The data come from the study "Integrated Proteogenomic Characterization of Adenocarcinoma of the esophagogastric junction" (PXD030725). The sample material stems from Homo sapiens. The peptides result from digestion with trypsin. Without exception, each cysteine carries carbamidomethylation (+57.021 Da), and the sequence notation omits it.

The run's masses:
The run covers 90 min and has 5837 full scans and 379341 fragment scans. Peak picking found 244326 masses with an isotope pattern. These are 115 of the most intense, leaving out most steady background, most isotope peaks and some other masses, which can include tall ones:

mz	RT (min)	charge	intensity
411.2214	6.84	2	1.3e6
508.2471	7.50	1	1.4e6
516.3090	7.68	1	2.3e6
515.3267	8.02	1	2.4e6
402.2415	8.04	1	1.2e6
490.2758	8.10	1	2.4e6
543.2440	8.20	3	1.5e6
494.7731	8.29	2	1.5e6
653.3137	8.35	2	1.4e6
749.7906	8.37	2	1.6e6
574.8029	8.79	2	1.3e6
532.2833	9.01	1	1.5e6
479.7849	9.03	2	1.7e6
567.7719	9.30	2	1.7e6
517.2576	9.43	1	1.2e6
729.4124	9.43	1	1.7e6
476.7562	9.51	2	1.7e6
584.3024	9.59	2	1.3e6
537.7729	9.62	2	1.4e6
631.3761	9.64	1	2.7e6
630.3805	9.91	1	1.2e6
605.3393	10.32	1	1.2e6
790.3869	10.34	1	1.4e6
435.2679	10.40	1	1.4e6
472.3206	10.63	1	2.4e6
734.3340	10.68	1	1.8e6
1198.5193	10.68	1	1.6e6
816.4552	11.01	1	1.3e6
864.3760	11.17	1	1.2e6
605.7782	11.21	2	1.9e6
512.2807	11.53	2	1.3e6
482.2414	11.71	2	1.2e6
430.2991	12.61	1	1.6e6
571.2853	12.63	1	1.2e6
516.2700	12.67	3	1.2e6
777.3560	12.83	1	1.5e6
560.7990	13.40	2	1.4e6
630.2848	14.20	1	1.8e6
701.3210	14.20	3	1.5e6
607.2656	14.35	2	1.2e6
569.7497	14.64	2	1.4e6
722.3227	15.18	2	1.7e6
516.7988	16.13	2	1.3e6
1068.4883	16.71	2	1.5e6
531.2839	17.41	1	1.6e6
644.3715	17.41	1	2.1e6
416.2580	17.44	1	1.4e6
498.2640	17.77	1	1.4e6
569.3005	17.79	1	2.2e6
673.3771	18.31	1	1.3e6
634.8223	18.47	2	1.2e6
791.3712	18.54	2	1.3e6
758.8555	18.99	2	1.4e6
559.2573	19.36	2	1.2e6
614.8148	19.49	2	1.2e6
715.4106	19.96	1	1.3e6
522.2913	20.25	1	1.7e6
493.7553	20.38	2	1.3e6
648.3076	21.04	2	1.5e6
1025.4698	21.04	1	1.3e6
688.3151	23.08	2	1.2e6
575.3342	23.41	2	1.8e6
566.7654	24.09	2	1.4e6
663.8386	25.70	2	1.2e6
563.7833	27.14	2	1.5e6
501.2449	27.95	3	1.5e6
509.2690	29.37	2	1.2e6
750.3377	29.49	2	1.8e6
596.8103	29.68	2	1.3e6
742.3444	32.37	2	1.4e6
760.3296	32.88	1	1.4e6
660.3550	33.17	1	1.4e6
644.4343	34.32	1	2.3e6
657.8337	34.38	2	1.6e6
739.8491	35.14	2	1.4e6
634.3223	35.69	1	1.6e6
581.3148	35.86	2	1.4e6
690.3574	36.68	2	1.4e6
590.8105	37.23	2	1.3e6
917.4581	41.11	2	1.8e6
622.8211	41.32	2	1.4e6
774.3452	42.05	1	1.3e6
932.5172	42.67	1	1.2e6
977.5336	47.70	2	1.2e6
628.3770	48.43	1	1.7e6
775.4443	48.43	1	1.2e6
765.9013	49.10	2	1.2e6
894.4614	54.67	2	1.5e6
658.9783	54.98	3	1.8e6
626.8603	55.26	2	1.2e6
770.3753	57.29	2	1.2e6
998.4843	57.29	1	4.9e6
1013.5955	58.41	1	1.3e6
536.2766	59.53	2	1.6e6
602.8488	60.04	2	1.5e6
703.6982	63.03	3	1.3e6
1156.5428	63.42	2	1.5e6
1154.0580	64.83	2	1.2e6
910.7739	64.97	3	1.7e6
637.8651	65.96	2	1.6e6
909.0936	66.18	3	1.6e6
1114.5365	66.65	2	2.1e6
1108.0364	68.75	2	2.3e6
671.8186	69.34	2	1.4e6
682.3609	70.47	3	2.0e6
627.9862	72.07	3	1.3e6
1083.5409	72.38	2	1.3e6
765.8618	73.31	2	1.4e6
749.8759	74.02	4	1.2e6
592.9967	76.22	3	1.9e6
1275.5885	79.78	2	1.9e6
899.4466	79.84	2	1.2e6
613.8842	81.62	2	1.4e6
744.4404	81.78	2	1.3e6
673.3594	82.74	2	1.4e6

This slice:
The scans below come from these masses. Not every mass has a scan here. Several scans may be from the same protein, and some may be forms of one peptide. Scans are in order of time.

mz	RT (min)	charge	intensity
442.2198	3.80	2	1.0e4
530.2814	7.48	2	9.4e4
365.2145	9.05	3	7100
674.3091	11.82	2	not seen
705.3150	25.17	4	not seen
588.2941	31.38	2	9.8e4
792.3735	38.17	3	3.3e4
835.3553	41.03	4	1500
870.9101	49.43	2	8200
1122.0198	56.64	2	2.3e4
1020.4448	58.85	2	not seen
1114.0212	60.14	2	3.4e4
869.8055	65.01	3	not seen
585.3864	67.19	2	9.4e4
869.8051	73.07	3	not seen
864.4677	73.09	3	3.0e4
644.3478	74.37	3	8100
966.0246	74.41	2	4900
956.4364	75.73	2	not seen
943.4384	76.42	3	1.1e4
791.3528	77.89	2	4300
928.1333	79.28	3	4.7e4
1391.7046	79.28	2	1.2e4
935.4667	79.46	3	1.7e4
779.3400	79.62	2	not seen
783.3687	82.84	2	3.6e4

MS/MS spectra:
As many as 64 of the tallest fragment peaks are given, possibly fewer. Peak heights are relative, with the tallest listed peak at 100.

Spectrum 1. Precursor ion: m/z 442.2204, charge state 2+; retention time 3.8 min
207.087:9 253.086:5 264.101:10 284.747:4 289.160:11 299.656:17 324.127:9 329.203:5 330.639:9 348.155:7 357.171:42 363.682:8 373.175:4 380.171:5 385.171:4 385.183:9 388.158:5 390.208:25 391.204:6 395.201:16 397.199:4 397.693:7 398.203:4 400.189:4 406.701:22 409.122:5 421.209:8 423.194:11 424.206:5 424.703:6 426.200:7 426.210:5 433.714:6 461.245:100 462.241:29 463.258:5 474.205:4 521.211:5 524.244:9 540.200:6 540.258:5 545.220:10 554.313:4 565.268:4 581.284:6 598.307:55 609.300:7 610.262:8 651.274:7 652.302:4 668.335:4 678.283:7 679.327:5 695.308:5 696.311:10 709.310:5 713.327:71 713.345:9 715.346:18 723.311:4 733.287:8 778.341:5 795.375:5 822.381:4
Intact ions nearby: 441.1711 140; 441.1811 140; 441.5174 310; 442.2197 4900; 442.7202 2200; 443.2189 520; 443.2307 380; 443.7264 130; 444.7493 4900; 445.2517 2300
Best hit: AVDHATNR
Posterior probability: 99%
Ion assignments:
m/z 461.245: y4
m/z 713.327: y6
m/z 598.307: y5
m/z 357.171: y6 2+
m/z 390.208: y3
m/z 406.701: y7 2+
m/z 299.656: y5 2+
m/z 395.201: a4
m/z 289.160: y2
m/z 423.194: b4
m/z 696.311: y6-NH3
m/z 324.127: DHA internal
m/z 397.693: y7-H2O 2+
m/z 581.284: y5-NH3
m/z 433.714: precursor-NH3 2+
m/z 795.375: y7-NH3

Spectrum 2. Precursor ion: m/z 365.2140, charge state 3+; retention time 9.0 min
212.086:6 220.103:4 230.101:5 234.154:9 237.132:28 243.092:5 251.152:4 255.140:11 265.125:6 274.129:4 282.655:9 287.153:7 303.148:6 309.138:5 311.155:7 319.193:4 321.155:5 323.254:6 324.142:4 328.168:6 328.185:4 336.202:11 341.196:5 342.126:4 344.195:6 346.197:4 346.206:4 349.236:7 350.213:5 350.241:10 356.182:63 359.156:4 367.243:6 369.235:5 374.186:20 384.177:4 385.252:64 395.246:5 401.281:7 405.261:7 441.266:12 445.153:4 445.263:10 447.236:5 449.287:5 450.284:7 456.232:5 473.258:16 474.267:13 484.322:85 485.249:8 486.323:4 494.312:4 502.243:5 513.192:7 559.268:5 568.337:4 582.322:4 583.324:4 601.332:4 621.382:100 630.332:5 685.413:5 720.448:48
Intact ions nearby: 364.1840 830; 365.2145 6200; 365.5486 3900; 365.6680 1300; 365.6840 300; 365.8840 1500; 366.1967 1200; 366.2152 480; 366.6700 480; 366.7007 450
Best hit: HVHVHVLPR
Posterior probability: 99%
Ion assignments:
m/z 621.382: y5
m/z 484.322: y4
m/z 385.252: y3
m/z 356.182: b3-H2O
m/z 720.448: y6
m/z 237.132: b2
m/z 374.186: b3
m/z 473.258: b4
m/z 255.140: y2-NH3
m/z 336.202: VHV internal
m/z 445.263: a4
m/z 234.154: y4-NH3 2+
m/z 367.243: y3-H2O
m/z 449.287: VHVL internal
m/z 346.197: a3

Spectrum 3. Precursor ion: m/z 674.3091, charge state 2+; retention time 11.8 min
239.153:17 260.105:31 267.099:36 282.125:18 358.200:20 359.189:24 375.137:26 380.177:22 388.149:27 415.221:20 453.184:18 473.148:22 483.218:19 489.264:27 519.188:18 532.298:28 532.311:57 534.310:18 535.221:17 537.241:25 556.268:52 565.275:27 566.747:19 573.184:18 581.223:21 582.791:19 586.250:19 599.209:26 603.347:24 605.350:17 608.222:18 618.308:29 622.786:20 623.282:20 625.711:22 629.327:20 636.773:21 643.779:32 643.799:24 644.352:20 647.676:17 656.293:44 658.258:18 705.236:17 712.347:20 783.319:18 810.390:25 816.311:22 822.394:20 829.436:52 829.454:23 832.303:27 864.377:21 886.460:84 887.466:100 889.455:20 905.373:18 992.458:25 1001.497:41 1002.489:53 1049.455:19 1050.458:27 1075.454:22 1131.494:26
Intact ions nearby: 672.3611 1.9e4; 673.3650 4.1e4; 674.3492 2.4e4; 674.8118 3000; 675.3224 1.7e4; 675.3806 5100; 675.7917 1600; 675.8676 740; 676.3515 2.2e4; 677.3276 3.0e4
Best hit: SMQDGPEAGQTVK
Posterior probability: 99%
Ion assignments:
m/z 886.460: y9
m/z 532.311: y5
m/z 556.268: y11-H2O 2+
m/z 829.436: y8
m/z 1001.497: y10
m/z 565.275: y11 2+
m/z 599.209: b6-NH3
m/z 603.347: y6
m/z 816.311: b8
m/z 415.221: y8 2+
m/z 483.218: PEAGQ internal
m/z 519.188: b5

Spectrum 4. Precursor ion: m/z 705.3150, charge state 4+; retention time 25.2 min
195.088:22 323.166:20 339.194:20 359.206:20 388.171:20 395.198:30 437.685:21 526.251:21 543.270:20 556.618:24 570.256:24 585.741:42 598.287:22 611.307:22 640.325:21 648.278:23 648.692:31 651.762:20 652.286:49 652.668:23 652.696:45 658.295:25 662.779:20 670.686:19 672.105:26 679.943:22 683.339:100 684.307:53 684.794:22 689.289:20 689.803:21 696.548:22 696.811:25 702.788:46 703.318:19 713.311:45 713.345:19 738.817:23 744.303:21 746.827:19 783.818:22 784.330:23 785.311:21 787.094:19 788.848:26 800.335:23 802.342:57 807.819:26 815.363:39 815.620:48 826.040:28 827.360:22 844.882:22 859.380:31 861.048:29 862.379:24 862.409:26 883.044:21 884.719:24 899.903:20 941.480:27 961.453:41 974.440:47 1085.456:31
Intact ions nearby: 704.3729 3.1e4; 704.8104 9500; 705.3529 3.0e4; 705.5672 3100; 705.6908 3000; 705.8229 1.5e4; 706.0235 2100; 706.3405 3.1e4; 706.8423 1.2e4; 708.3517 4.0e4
Best hit: THMADENKNEYAAQLQNFN[Deamidated]GEQHK
Posterior probability: 70%
Ion assignments:
m/z 802.342: b14 2+
m/z 974.440: y8
m/z 702.788: b12 2+
m/z 713.311: y6
m/z 585.741: b10 2+
m/z 1085.456: y9-NH3
m/z 395.198: y3-NH3
m/z 598.287: y5

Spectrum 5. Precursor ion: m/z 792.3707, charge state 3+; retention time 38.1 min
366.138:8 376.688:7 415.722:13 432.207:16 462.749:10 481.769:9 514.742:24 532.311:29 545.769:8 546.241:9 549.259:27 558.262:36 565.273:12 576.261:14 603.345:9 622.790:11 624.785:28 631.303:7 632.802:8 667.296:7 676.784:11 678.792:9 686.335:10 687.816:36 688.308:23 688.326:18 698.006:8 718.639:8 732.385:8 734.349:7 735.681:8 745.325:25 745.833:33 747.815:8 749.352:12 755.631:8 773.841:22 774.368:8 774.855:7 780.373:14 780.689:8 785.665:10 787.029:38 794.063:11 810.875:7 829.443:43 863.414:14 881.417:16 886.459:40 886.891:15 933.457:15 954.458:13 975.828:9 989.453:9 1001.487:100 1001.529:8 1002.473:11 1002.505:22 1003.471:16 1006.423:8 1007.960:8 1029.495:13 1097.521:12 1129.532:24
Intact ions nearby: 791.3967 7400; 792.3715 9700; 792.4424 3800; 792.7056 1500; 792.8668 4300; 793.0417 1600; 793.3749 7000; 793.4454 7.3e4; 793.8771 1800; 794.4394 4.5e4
Against scan 3, the neutral mass is about 1027.49 Da heavier. Recurring here: scan 3's y5, y6, y8, y9, y10 and y11 2+.
Best hit: HFHGTSLTFSMQDGPEAGQTVK
Posterior probability: 99%
Ion assignments:
m/z 1001.487: y10
m/z 829.443: y8
m/z 886.459: y9
m/z 687.816: b12 2+
m/z 558.262: b10 2+
m/z 745.833: b13 2+ 13C
m/z 532.311: y5
m/z 549.259: b10-H2O 2+
m/z 745.325: b13 2+
m/z 514.742: b9 2+
m/z 1129.532: y11
m/z 773.841: b14 2+
m/z 881.417: b8
m/z 432.207: b8-H2O 2+
m/z 886.891: b16 2+
m/z 780.373: b7
m/z 863.414: b8-H2O
m/z 565.273: y11 2+
m/z 1097.521: b10-H2O
m/z 603.345: y6
m/z 1006.423: b19-NH3 2+
m/z 732.385: y7
m/z 667.296: b6

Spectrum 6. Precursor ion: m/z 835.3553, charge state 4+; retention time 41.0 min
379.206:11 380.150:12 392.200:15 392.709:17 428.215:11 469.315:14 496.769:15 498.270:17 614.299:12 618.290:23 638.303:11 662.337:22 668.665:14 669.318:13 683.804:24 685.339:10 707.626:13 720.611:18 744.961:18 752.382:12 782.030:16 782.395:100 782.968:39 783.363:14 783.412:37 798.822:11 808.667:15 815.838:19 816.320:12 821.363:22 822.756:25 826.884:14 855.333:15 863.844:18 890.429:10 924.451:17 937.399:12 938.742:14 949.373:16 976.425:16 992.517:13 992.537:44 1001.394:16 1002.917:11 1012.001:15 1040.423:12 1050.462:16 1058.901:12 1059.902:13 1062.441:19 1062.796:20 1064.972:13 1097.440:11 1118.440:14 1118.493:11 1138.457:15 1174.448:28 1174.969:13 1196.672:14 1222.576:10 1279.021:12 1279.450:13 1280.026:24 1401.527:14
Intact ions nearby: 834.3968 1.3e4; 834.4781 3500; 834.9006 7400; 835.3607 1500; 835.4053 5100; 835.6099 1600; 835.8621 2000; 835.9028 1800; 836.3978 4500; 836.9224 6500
Best hit: GPPQQHGHHNEFDDEFEDDDPLPAIGHCK
Posterior probability: 90%
Ion assignments:
m/z 782.395: y7
m/z 992.537: y9
m/z 782.968: b20 3+
m/z 683.804: b12 2+
m/z 1001.394: b17 2+
m/z 496.769: y9 2+
m/z 669.318: y12 2+
m/z 614.299: y5
m/z 1279.021: b22 2+
m/z 798.822: b14 2+
m/z 379.206: AIGH internal
m/z 1222.576: y11
m/z 685.339: y6

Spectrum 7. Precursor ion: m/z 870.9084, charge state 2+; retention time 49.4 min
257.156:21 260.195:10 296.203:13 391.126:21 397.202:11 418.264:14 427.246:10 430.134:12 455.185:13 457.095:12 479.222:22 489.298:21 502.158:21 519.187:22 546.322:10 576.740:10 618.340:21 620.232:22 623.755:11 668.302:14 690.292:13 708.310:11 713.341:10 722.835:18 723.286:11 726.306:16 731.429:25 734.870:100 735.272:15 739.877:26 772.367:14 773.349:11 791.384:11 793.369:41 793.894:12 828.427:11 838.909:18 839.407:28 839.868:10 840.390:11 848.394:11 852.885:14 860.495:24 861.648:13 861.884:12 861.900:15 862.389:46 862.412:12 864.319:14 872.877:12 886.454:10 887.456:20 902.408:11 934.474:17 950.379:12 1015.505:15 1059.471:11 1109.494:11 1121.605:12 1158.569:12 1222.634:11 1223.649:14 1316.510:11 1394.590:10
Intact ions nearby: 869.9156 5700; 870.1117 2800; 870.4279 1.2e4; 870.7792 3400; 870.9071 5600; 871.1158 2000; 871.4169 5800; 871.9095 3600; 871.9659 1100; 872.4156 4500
Best hit: M[Oxidation]DQGATDFQIEAAISK
Posterior probability: 99%
Ion assignments:
m/z 862.389: precursor-NH3 2+
m/z 839.407: precursor-CH4SO 2+ 13C
m/z 739.877: y14 2+
m/z 731.429: y7
m/z 620.232: b6
m/z 519.187: b5
m/z 502.158: b5-NH3
m/z 391.126: b3
m/z 618.340: y6
m/z 489.298: y5
m/z 838.909: precursor-CH4SO 2+
m/z 735.272: b7
m/z 861.900: precursor-H2O 2+
m/z 418.264: y4
m/z 864.319: b8-H2O
m/z 455.185: b5-CH4SO
m/z 1121.605: y10
m/z 430.134: b4-H2O
m/z 1059.471: b10-CH4SO
m/z 1222.634: y11
m/z 1394.590: b13

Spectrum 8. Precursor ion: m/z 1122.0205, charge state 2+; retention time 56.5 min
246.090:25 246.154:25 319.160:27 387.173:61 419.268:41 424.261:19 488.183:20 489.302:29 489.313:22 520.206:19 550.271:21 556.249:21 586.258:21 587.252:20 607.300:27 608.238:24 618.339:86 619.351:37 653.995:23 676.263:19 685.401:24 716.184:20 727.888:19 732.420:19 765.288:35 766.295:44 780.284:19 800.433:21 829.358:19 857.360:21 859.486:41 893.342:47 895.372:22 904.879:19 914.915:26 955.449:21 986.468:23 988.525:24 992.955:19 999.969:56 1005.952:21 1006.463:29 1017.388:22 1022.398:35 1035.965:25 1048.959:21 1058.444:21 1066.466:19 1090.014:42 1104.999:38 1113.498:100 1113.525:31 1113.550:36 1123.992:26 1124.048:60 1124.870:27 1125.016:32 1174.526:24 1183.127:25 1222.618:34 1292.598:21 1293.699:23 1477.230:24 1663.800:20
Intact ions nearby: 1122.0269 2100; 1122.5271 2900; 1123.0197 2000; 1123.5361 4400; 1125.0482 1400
Best hit: M[Oxidation]VSANMDQGATDFQIEAAISK
Posterior probability: 30%
Close rivals: MVSANM[Oxidation]DQGATDFQIEAAISK - 25%
Same sequence; the site is what is uncertain.
Ion assignments under the best match:
m/z 1113.498: precursor-NH3 2+
m/z 618.339: y6
m/z 387.173: b4-H2O
m/z 893.342: b8
m/z 1090.014: precursor-CH4SO 2+
m/z 859.486: y8
m/z 765.288: b7
m/z 1222.618: y11
m/z 489.302: y5
m/z 955.449: y18 2+

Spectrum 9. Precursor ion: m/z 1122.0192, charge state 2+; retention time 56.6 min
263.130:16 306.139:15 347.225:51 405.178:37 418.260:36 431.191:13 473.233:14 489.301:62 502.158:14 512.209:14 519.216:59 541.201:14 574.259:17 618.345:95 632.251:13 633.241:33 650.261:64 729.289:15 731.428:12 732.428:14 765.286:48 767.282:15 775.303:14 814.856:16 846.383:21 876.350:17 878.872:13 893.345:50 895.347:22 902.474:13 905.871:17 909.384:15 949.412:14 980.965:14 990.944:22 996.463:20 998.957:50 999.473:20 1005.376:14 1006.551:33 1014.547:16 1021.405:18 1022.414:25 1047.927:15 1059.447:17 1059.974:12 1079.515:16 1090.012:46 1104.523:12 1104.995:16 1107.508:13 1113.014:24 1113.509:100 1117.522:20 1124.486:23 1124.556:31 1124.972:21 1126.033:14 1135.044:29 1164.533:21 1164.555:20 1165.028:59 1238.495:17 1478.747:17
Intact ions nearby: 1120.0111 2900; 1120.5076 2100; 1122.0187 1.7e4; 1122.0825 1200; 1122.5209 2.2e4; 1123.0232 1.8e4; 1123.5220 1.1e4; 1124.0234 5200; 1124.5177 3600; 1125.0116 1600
Against scan 7, this peptide measures about 502.22 Da heavier. Recurring here: scan 7's y4, y5, y6 and y7. Moved by the same mass: that scan's b3 to 893.345 (b8 here), b5 to 1021.405 (b10 here).
Best hit: M[Oxidation]VSANMDQGATDFQIEAAISK
Posterior probability: 99%
Ion assignments:
m/z 1113.509: precursor-NH3 2+
m/z 618.345: y6
m/z 650.261: b6
m/z 489.301: y5
m/z 519.216: b5
m/z 347.225: y3
m/z 893.345: b8
m/z 998.957: y19 2+
m/z 765.286: b7
m/z 1090.012: precursor-CH4SO 2+
m/z 405.178: b4
m/z 418.260: y4
m/z 1006.551: y9
m/z 633.241: b6-NH3
m/z 1113.014: precursor-H2O 2+
m/z 1021.405: b10
m/z 1478.747: y14
m/z 632.251: b6-H2O
m/z 731.428: y7

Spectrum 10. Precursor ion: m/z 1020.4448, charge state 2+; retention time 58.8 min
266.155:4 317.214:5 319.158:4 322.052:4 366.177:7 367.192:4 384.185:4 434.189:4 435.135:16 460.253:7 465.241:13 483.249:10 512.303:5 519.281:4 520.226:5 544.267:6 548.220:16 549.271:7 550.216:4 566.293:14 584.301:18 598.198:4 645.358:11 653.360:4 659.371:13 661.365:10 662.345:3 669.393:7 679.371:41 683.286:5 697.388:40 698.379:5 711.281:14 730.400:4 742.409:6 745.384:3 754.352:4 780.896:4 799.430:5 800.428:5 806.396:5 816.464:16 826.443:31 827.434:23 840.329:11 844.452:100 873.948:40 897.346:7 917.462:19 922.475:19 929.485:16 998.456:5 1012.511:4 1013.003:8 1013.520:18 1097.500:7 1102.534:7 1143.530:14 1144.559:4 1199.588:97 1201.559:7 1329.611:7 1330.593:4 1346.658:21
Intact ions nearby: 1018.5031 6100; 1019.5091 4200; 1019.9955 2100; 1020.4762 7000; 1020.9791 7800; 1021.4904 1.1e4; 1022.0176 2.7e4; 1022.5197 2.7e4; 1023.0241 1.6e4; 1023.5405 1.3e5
Best hit: no peptide assigned

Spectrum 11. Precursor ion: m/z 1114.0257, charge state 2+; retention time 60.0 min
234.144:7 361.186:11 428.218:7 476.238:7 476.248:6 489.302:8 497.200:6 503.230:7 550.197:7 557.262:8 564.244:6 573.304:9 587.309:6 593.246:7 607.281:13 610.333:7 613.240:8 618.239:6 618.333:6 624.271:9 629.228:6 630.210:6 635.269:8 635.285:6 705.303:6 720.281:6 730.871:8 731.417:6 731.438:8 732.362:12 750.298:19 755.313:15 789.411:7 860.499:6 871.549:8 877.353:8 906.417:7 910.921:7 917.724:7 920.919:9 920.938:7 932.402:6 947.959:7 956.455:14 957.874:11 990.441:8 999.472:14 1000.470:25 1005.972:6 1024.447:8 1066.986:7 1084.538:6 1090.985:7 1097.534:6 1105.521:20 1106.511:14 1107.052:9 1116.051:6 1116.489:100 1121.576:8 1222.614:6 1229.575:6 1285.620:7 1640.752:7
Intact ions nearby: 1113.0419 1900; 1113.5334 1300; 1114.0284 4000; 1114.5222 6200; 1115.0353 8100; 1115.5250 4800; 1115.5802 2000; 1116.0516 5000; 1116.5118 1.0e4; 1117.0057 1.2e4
Relative to scan 9, this peptide measures about 15.99 Da lighter. Recurring here: scan 9's y5 and y7. Shifted by that mass: scan 9's b5 to 503.230, b8 to 877.353.
Best hit: MVSANMDQGATDFQIEAAISK
Posterior probability: 85%
Ion assignments:
m/z 1105.521: precursor-NH3 2+
m/z 730.871: y14-H2O 2+
m/z 877.353: b8
m/z 990.441: y19-NH3 2+
m/z 731.438: y7
m/z 1121.576: y10
m/z 489.302: y5
m/z 234.144: y2
m/z 503.230: b5
m/z 910.921: y17-H2O 2+
m/z 1222.614: y11

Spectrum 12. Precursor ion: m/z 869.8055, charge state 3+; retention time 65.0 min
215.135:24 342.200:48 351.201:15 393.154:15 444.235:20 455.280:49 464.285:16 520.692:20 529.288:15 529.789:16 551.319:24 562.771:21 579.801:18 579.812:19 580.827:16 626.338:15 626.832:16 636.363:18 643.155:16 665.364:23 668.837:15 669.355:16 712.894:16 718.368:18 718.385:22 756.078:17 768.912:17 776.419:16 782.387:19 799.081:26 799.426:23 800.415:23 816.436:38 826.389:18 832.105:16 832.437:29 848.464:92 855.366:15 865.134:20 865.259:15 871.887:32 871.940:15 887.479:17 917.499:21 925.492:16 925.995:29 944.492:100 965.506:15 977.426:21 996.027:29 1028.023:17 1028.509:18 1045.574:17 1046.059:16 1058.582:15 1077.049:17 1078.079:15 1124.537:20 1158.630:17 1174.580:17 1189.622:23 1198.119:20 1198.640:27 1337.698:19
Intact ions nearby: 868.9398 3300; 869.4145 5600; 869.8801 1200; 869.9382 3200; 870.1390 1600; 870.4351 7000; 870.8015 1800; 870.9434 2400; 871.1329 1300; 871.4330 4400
Best hit: LVEIVGM[Oxidation]HDLGVGITLGAHQSIGFK
Posterior probability: 99%
Ion assignments:
m/z 944.492: y9
m/z 848.464: y17-NH3 2+
m/z 455.280: b4
m/z 342.200: b3
m/z 816.436: y7
m/z 832.437: y24 3+ 13C
m/z 925.995: y18 2+ 13C
m/z 799.081: y23 3+
m/z 551.319: y5
m/z 799.426: y7-NH3
m/z 1189.622: y23-NH3 2+
m/z 1198.119: y23 2+
m/z 444.235: y8 2+
m/z 579.812: y11 2+
m/z 636.363: y12 2+
m/z 1158.630: y11
m/z 887.479: y8
m/z 1077.049: y21 2+
m/z 925.492: y18 2+
m/z 529.789: y10 2+ 13C
m/z 832.105: y24 3+
m/z 464.285: y4
m/z 351.201: y3
m/z 529.288: y10 2+

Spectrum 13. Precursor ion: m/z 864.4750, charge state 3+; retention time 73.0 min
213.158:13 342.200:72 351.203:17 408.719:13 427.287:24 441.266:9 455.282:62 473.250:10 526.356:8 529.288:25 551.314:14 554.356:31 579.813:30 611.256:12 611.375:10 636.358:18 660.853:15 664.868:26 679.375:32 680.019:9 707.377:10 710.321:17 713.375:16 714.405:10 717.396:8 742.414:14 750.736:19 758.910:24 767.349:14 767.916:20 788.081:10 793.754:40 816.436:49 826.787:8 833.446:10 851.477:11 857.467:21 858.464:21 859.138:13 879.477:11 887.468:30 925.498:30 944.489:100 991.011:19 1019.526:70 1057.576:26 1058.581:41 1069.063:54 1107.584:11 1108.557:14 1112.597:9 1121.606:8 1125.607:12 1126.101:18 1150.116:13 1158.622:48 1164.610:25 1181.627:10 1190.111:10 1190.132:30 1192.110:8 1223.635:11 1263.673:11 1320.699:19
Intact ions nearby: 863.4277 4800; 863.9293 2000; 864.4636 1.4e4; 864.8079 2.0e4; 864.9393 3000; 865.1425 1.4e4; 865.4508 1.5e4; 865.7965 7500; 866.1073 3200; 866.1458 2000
Against scan 12, the neutral mass is about 15.99 Da lighter. Shared peaks include that scan's y7, y8, y9, y10 2+, y11, y11 2+, y12 2+ and y18 2+. Moved by the same mass, divided by the ion's charge: that scan's y21 2+ to 1069.063, y23 2+ to 1190.132, y23 3+ to 793.754.
Best hit: LVEIVGMHDLGVGITLGAHQSIGFK
Posterior probability: 99%
Ion assignments:
m/z 944.489: y9
m/z 342.200: b3
m/z 1019.526: y20 2+
m/z 455.282: b4
m/z 1069.063: y21 2+
m/z 816.436: y7
m/z 1158.622: y11
m/z 793.754: y23 3+
m/z 679.375: y6
m/z 554.356: b5
m/z 887.468: y8
m/z 1190.132: y23 2+
m/z 579.813: y11 2+
m/z 925.498: y18 2+
m/z 1057.576: y10
m/z 664.868: y13 2+
m/z 529.288: y10 2+
m/z 1164.610: b11
m/z 758.910: b15-H2O 2+
m/z 858.464: precursor-H2O 3+
m/z 767.916: b15 2+
m/z 991.011: y19 2+
m/z 750.736: y22 3+
m/z 1320.699: b13
m/z 1126.101: y22 2+ 13C
m/z 636.358: y12 2+
m/z 351.203: y3
m/z 660.853: b13 2+
m/z 742.414: b7
m/z 551.314: y5
m/z 408.719: y7 2+
m/z 213.158: b2
m/z 1125.607: y22 2+
m/z 1107.584: b10
m/z 851.477: a8
m/z 1263.673: b12
m/z 879.477: b8
m/z 1181.627: y23-NH3 2+
m/z 611.375: b6
m/z 714.405: y14 2+
m/z 441.266: VEIV internal
m/z 1112.597: b22-NH3 2+
m/z 526.356: a5
m/z 717.396: b14 2+

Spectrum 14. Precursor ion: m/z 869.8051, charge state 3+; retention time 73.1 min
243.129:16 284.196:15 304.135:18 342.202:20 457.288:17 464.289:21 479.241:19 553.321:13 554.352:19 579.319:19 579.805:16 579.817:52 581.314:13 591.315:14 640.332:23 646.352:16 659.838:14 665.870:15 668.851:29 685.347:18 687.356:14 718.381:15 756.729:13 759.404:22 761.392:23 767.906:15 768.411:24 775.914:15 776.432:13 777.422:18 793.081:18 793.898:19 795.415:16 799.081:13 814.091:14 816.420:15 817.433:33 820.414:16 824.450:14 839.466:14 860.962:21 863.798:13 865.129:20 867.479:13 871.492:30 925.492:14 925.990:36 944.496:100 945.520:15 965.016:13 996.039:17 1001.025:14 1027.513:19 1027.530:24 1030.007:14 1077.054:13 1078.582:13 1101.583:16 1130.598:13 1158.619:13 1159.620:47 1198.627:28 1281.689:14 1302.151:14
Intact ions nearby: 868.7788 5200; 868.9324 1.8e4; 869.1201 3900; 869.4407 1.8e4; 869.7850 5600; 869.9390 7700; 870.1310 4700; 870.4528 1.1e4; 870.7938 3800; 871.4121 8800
The same precursor as scan 12, but 8 min later. Shared peaks include scan 12's b3, y4, y9, y11, y11 2+, y18 2+, y21 2+ and y23 3+.
Best hit: LVEIVGM[Oxidation]HDLGVGITLGAHQSIGFK
Posterior probability: 99%
Ion assignments:
m/z 944.496: y9
m/z 579.817: y11 2+
m/z 668.851: b13 2+
m/z 1027.530: y20 2+
m/z 640.332: b12 2+
m/z 860.962: b17 2+
m/z 464.289: y4
m/z 342.202: b3
m/z 554.352: b5
m/z 775.914: b15 2+
m/z 925.492: y18 2+
m/z 659.838: b13-H2O 2+
m/z 799.081: y23 3+
m/z 965.016: b19 2+
m/z 1077.054: y21 2+
m/z 1158.619: y11
m/z 863.798: precursor-H2O 3+

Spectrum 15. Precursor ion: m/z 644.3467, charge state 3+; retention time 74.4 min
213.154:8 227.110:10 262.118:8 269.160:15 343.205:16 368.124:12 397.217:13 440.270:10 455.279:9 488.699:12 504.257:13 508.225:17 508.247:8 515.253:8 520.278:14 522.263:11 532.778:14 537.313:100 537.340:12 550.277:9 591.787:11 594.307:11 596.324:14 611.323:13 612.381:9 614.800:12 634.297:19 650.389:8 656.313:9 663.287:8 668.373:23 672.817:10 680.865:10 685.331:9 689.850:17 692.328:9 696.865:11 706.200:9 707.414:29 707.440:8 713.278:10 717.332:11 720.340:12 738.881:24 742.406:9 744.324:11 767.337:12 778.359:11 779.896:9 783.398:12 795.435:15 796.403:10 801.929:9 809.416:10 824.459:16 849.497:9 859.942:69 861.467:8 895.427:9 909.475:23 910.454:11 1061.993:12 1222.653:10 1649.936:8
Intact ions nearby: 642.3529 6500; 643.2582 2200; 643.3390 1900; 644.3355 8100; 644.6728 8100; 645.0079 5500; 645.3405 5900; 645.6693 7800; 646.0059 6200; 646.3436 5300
Against scan 13, this peptide measures about 660.38 Da lighter. Shared peaks include that scan's b4 and b7. Moved by the same mass, divided by the ion's charge: that scan's y21 2+ to 738.881 (y15 2+ here), y23 2+ to 859.942 (y17 2+ here).
Best hit: LVEIVGMHDLGVGITLGAH
Posterior probability: 99%
Ion assignments:
m/z 859.942: y17 2+
m/z 738.881: y15 2+
m/z 909.475: y18 2+
m/z 668.373: y7
m/z 824.459: y9
m/z 795.435: y16 2+
m/z 397.217: y4
m/z 227.110: y2
m/z 455.279: b4
m/z 742.406: b7
m/z 861.467: b8-H2O

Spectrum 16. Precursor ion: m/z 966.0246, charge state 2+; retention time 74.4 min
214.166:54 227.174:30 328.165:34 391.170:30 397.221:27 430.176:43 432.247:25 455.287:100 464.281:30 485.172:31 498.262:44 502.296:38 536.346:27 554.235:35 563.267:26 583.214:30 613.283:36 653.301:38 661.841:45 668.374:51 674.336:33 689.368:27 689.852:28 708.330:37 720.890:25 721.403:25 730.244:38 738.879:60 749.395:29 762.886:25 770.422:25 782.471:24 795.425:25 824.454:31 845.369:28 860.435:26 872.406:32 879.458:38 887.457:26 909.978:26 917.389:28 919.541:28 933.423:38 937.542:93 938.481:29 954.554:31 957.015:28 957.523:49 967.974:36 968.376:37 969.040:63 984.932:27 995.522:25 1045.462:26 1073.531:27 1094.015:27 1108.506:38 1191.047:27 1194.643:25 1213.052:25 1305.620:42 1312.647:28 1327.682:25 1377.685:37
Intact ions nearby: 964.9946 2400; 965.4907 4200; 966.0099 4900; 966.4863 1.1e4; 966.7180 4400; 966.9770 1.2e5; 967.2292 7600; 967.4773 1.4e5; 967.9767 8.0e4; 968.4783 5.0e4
The same neutral mass as scan 15, in a different charge state and at about the same time. The peaks in common include scan 15's b4, y4, y7, y9, y15 2+ and y16 2+.
Best hit: LVEIVGMHDLGVGITLGAH
Posterior probability: 99%
Ion assignments:
m/z 455.287: b4
m/z 937.542: y10
m/z 738.879: y15 2+
m/z 668.374: y7
m/z 957.523: precursor-NH3 2+
m/z 498.262: y5
m/z 879.458: b8
m/z 1377.685: y14
m/z 824.454: y9
m/z 919.541: y10-H2O
m/z 957.015: precursor-H2O 2+
m/z 397.221: y4
m/z 536.346: b5-H2O
m/z 795.425: y16 2+

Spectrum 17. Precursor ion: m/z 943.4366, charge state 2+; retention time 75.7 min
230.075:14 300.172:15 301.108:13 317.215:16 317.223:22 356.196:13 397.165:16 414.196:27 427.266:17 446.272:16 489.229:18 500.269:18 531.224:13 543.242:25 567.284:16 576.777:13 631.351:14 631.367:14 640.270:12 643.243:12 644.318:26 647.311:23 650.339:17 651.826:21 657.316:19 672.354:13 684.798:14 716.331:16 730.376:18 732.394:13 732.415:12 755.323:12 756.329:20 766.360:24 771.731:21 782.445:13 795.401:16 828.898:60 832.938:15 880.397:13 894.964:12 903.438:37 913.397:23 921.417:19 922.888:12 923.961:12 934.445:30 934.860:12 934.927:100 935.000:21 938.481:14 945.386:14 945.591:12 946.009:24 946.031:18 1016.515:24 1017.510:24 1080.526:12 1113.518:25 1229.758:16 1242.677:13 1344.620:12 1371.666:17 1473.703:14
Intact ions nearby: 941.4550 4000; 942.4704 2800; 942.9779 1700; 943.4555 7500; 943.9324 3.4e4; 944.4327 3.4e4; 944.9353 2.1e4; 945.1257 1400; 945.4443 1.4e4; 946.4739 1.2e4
Best hit: NDALEMVEETTWQGLK and a sodium ion in place of a proton (+21.982 Da), position not fixed by the fragments
Posterior probability: 40%
Ion assignments:
m/z 934.927: precursor-NH3 2+
m/z 828.898: y14 2+
m/z 934.445: precursor-H2O 2+
m/z 414.196: b4
m/z 1113.518: y9
m/z 543.242: b5
m/z 756.329: b7-NH3
m/z 427.266: y4-H2O
m/z 397.165: b4-NH3
m/z 317.215: y3
m/z 230.075: b2
m/z 631.351: y5
m/z 732.394: y6
m/z 301.108: b3
m/z 755.323: b7-H2O

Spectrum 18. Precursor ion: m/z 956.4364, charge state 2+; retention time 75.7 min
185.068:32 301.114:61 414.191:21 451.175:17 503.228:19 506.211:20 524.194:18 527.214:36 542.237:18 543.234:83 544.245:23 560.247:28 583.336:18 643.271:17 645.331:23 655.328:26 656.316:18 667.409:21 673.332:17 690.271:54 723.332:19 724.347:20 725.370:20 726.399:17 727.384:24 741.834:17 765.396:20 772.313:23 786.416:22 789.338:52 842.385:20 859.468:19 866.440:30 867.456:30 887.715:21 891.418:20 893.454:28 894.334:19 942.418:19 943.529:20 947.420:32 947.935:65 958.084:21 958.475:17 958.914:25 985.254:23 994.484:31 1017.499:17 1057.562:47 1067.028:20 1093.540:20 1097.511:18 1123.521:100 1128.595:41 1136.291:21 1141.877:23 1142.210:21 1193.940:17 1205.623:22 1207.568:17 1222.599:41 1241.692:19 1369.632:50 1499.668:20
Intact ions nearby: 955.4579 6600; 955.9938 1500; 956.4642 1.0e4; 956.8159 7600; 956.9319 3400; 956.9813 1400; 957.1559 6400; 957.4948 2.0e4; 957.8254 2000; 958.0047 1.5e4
Best hit: NDALEM[Oxidation]VEETTW[Dioxidation]QGLK
Posterior probability: 25%
Ion assignments:
m/z 1123.521: y9
m/z 543.234: b5
m/z 947.935: precursor-NH3 2+
m/z 301.114: b3
m/z 690.271: b6
m/z 789.338: b7
m/z 1369.632: y11
m/z 1222.599: y10
m/z 947.420: precursor-H2O 2+
m/z 994.484: y8
m/z 772.313: b7-NH3
m/z 414.191: b4

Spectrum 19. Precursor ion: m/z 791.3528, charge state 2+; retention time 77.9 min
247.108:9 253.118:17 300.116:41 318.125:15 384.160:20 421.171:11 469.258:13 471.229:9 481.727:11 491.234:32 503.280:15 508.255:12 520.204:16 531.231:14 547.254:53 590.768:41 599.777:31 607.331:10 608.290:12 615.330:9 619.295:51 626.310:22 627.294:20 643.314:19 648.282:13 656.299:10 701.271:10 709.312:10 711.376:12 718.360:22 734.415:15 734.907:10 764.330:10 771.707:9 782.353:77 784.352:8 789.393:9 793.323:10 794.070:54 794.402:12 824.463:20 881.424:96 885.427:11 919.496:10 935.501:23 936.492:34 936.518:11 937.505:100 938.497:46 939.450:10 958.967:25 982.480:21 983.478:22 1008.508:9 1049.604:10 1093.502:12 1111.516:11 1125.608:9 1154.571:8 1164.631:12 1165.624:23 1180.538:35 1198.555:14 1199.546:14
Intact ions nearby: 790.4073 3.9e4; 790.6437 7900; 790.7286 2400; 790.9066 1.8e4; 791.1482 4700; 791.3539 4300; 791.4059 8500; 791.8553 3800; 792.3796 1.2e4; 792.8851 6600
Best hit: M[Oxidation]VMLQYVTESMAY
Posterior probability: 80%
Close rivals: MVM[Oxidation]LQYVTESMAY - 20%
Same sequence; the site is what is uncertain.
Ion assignments under the best match:
m/z 881.424: b7
m/z 782.353: b6
m/z 619.295: b5
m/z 1180.538: b10-H2O
m/z 491.234: b4
m/z 983.478: b8 13C
m/z 718.360: b6-CH4SO
m/z 982.480: b8
m/z 384.160: y3
m/z 253.118: y2
m/z 1198.555: b10
m/z 1093.502: b9-H2O
m/z 1111.516: b9
m/z 701.271: y6
m/z 247.108: b2

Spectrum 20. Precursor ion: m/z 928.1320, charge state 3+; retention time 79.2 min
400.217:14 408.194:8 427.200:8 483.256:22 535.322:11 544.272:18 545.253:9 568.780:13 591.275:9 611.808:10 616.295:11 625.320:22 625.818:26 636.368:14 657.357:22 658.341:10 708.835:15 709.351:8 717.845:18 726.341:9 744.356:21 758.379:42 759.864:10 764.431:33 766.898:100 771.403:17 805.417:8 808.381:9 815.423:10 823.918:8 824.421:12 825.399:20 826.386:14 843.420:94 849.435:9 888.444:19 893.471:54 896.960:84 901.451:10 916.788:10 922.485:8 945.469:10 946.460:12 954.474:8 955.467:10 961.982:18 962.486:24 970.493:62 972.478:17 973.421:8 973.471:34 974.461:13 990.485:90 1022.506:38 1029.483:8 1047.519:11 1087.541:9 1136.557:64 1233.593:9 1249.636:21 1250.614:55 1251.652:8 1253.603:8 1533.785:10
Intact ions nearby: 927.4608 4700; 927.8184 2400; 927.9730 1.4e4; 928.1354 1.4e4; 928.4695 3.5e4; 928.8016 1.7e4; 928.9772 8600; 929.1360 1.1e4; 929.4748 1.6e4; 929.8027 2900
Best hit: GQLTTDQVFPYPSVLNEEQTQFLK
Posterior probability: 99%
Ion assignments:
m/z 766.898: y13 2+
m/z 843.420: b8
m/z 990.485: b9
m/z 896.960: y15 2+
m/z 1136.557: y9
m/z 970.493: y16 2+
m/z 1250.614: b11
m/z 893.471: y7
m/z 758.379: y13-NH3 2+
m/z 1022.506: y8
m/z 973.471: b9-NH3
m/z 764.431: y6
m/z 625.818: y10 2+ 13C
m/z 962.486: a9
m/z 625.320: y10 2+
m/z 657.357: PYPSVL internal
m/z 483.256: b5-H2O
m/z 744.356: b7
m/z 1249.636: y10
m/z 825.399: b8-H2O
m/z 888.444: y15-NH3 2+
m/z 544.272: PYPSV internal
m/z 961.982: y16-NH3 2+
m/z 972.478: b9-H2O
m/z 636.368: y5
m/z 826.386: b8-NH3
m/z 400.217: b4
m/z 568.780: y9 2+
m/z 616.295: b6
m/z 535.322: y4
m/z 815.423: a8
m/z 1087.541: b10
m/z 1233.593: b11-NH3
m/z 726.341: b7-H2O
m/z 408.194: FPY internal

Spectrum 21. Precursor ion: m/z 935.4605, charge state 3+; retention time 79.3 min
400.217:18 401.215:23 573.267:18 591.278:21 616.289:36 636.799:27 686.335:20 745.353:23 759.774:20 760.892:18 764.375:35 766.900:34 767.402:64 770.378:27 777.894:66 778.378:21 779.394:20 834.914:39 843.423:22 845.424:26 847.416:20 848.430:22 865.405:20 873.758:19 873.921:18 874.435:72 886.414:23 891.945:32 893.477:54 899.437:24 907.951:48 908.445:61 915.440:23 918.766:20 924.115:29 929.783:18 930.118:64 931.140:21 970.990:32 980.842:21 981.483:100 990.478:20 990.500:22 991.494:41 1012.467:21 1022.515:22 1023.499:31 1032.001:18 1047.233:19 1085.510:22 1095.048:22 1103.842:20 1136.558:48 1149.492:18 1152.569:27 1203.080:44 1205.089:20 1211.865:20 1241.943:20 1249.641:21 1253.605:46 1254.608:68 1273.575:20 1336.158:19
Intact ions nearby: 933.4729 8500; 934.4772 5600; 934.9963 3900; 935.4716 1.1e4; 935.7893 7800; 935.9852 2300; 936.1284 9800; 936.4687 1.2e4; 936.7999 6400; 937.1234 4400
Best hit: no confident match

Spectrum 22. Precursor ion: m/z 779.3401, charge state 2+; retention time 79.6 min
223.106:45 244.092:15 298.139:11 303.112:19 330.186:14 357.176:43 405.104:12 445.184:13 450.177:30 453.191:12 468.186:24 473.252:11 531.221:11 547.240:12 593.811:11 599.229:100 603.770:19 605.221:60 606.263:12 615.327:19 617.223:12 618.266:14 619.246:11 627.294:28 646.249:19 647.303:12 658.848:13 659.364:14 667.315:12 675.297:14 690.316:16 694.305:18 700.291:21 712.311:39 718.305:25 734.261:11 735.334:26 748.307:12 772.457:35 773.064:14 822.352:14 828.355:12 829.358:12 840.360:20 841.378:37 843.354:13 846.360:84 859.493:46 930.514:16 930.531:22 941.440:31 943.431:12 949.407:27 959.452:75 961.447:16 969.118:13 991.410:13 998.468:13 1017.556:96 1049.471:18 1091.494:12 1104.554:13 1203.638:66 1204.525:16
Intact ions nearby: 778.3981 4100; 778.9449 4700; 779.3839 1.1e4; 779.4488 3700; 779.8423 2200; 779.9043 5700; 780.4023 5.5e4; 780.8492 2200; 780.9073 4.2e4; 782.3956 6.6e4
Best hit: VTDECIQIMGGMGF
Posterior probability: 99%
Ion assignments:
m/z 599.229: y6
m/z 846.360: b7
m/z 959.452: b8
m/z 605.221: b5
m/z 223.106: y2
m/z 712.311: y7
m/z 941.440: b8-H2O
m/z 718.305: b6
m/z 468.186: y5
m/z 700.291: b6-H2O
m/z 840.360: y8
m/z 303.112: GGMG internal
m/z 1204.525: b11
m/z 445.184: b4
m/z 829.358: b7-H2O 13C
m/z 405.104: DEC internal
m/z 828.355: b7-H2O
m/z 531.221: ECIQ internal
m/z 298.139: b3-H2O

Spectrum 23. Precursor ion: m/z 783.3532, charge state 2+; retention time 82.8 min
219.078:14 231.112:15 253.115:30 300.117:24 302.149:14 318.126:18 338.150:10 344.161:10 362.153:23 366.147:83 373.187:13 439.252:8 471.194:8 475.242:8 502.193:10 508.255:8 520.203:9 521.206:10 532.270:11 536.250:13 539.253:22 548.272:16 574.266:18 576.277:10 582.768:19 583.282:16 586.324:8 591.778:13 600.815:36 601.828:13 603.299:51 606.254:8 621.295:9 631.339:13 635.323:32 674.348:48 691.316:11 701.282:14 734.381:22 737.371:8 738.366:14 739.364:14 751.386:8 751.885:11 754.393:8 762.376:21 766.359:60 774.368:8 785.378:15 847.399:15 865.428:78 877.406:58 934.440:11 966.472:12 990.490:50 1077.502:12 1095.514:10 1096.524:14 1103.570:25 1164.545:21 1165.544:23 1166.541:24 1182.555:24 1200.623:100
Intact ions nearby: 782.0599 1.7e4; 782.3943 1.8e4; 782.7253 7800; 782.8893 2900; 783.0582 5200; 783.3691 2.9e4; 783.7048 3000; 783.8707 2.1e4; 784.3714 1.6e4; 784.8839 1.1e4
Best hit: MVMLQYVTESMAY
Posterior probability: 99%
Ion assignments:
m/z 366.147: y3-H2O
m/z 865.428: b7
m/z 766.359: b6
m/z 603.299: b5
m/z 253.115: y2
m/z 300.117: TES-H2O internal
m/z 1182.555: b10
m/z 1166.541: b10-NH3 13C
m/z 1165.544: b10-NH3
m/z 362.153: b3
m/z 1164.545: b10-H2O
m/z 318.126: TES internal
m/z 231.112: b2
m/z 701.282: y6
m/z 738.366: a6
m/z 1096.524: b9 13C
m/z 373.187: MLQ internal
m/z 536.250: MLQY internal
m/z 966.472: b8
m/z 1077.502: b9-H2O
m/z 1095.514: b9
m/z 475.242: b4
m/z 471.194: y4

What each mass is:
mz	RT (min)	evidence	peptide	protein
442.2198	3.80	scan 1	AVDHATNR	ACADVL
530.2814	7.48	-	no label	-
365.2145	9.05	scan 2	HVHVHVLPR	FHIT
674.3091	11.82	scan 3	SMQDGPEAGQTVK	FHIT
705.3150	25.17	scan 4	THMADENKNEYAAQLQNFN[Deamidated]GEQHK (uncertain)	FNBP1L, if the peptide is right
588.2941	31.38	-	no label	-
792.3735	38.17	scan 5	HFHGTSLTFSMQDGPEAGQTVK	FHIT
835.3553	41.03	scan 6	GPPQQHGHHNEFDDEFEDDDPLPAIGHCK	FNBP1L
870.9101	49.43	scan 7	M[Oxidation]DQGATDFQIEAAISK	ACADVL
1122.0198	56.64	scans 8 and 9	M[Oxidation]VSANMDQGATDFQIEAAISK	ACADVL
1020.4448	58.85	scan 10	no label	-
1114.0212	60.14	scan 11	MVSANMDQGATDFQIEAAISK	ACADVL
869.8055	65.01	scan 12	LVEIVGM[Oxidation]HDLGVGITLGAHQSIGFK	ACADVL
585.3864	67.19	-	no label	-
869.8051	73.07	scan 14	LVEIVGM[Oxidation]HDLGVGITLGAHQSIGFK	ACADVL
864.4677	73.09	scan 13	LVEIVGMHDLGVGITLGAHQSIGFK	ACADVL
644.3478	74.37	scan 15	LVEIVGMHDLGVGITLGAH	ACADVL
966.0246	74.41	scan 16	LVEIVGMHDLGVGITLGAH	ACADVL
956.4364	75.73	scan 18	NDALEM[Oxidation]VEETTW[Dioxidation]QGLK (only a guess)	ACADVL, if the peptide is right
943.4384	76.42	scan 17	NDALEMVEETTWQGLK + a sodium ion in place of a proton (+21.982 Da) (site open) (only a guess)	ACADVL, if the peptide is right
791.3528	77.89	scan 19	M[Oxidation]VMLQYVTESMAY (site uncertain)	ACADVL
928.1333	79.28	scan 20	GQLTTDQVFPYPSVLNEEQTQFLK	ACADVL
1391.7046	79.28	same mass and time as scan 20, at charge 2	GQLTTDQVFPYPSVLNEEQTQFLK	ACADVL
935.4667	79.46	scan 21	no label	-
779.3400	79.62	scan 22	VTDECIQIMGGMGF	ACADVL
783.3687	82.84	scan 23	MVMLQYVTESMAY	ACADVL

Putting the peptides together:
- Scans 1, 7, 9, 11, 12, 13, 14, 15, 16, 19, 20, 22 and 23: 8 peptides of Very long-chain specific acyl-CoA dehydrogenase, mitochondrial (ACADVL, P49748). These scans cover residues 80-103, 163-187, 359-366, 386-419 and 429-442 of its 655 residues. Scans 8, 17 and 18 may belong here too.
- Scans 2, 3 and 5: 3 peptides of Bis(5'-adenosyl)-triphosphatase (FHIT, P49789). These scans cover residues 72-102 of its 147 residues.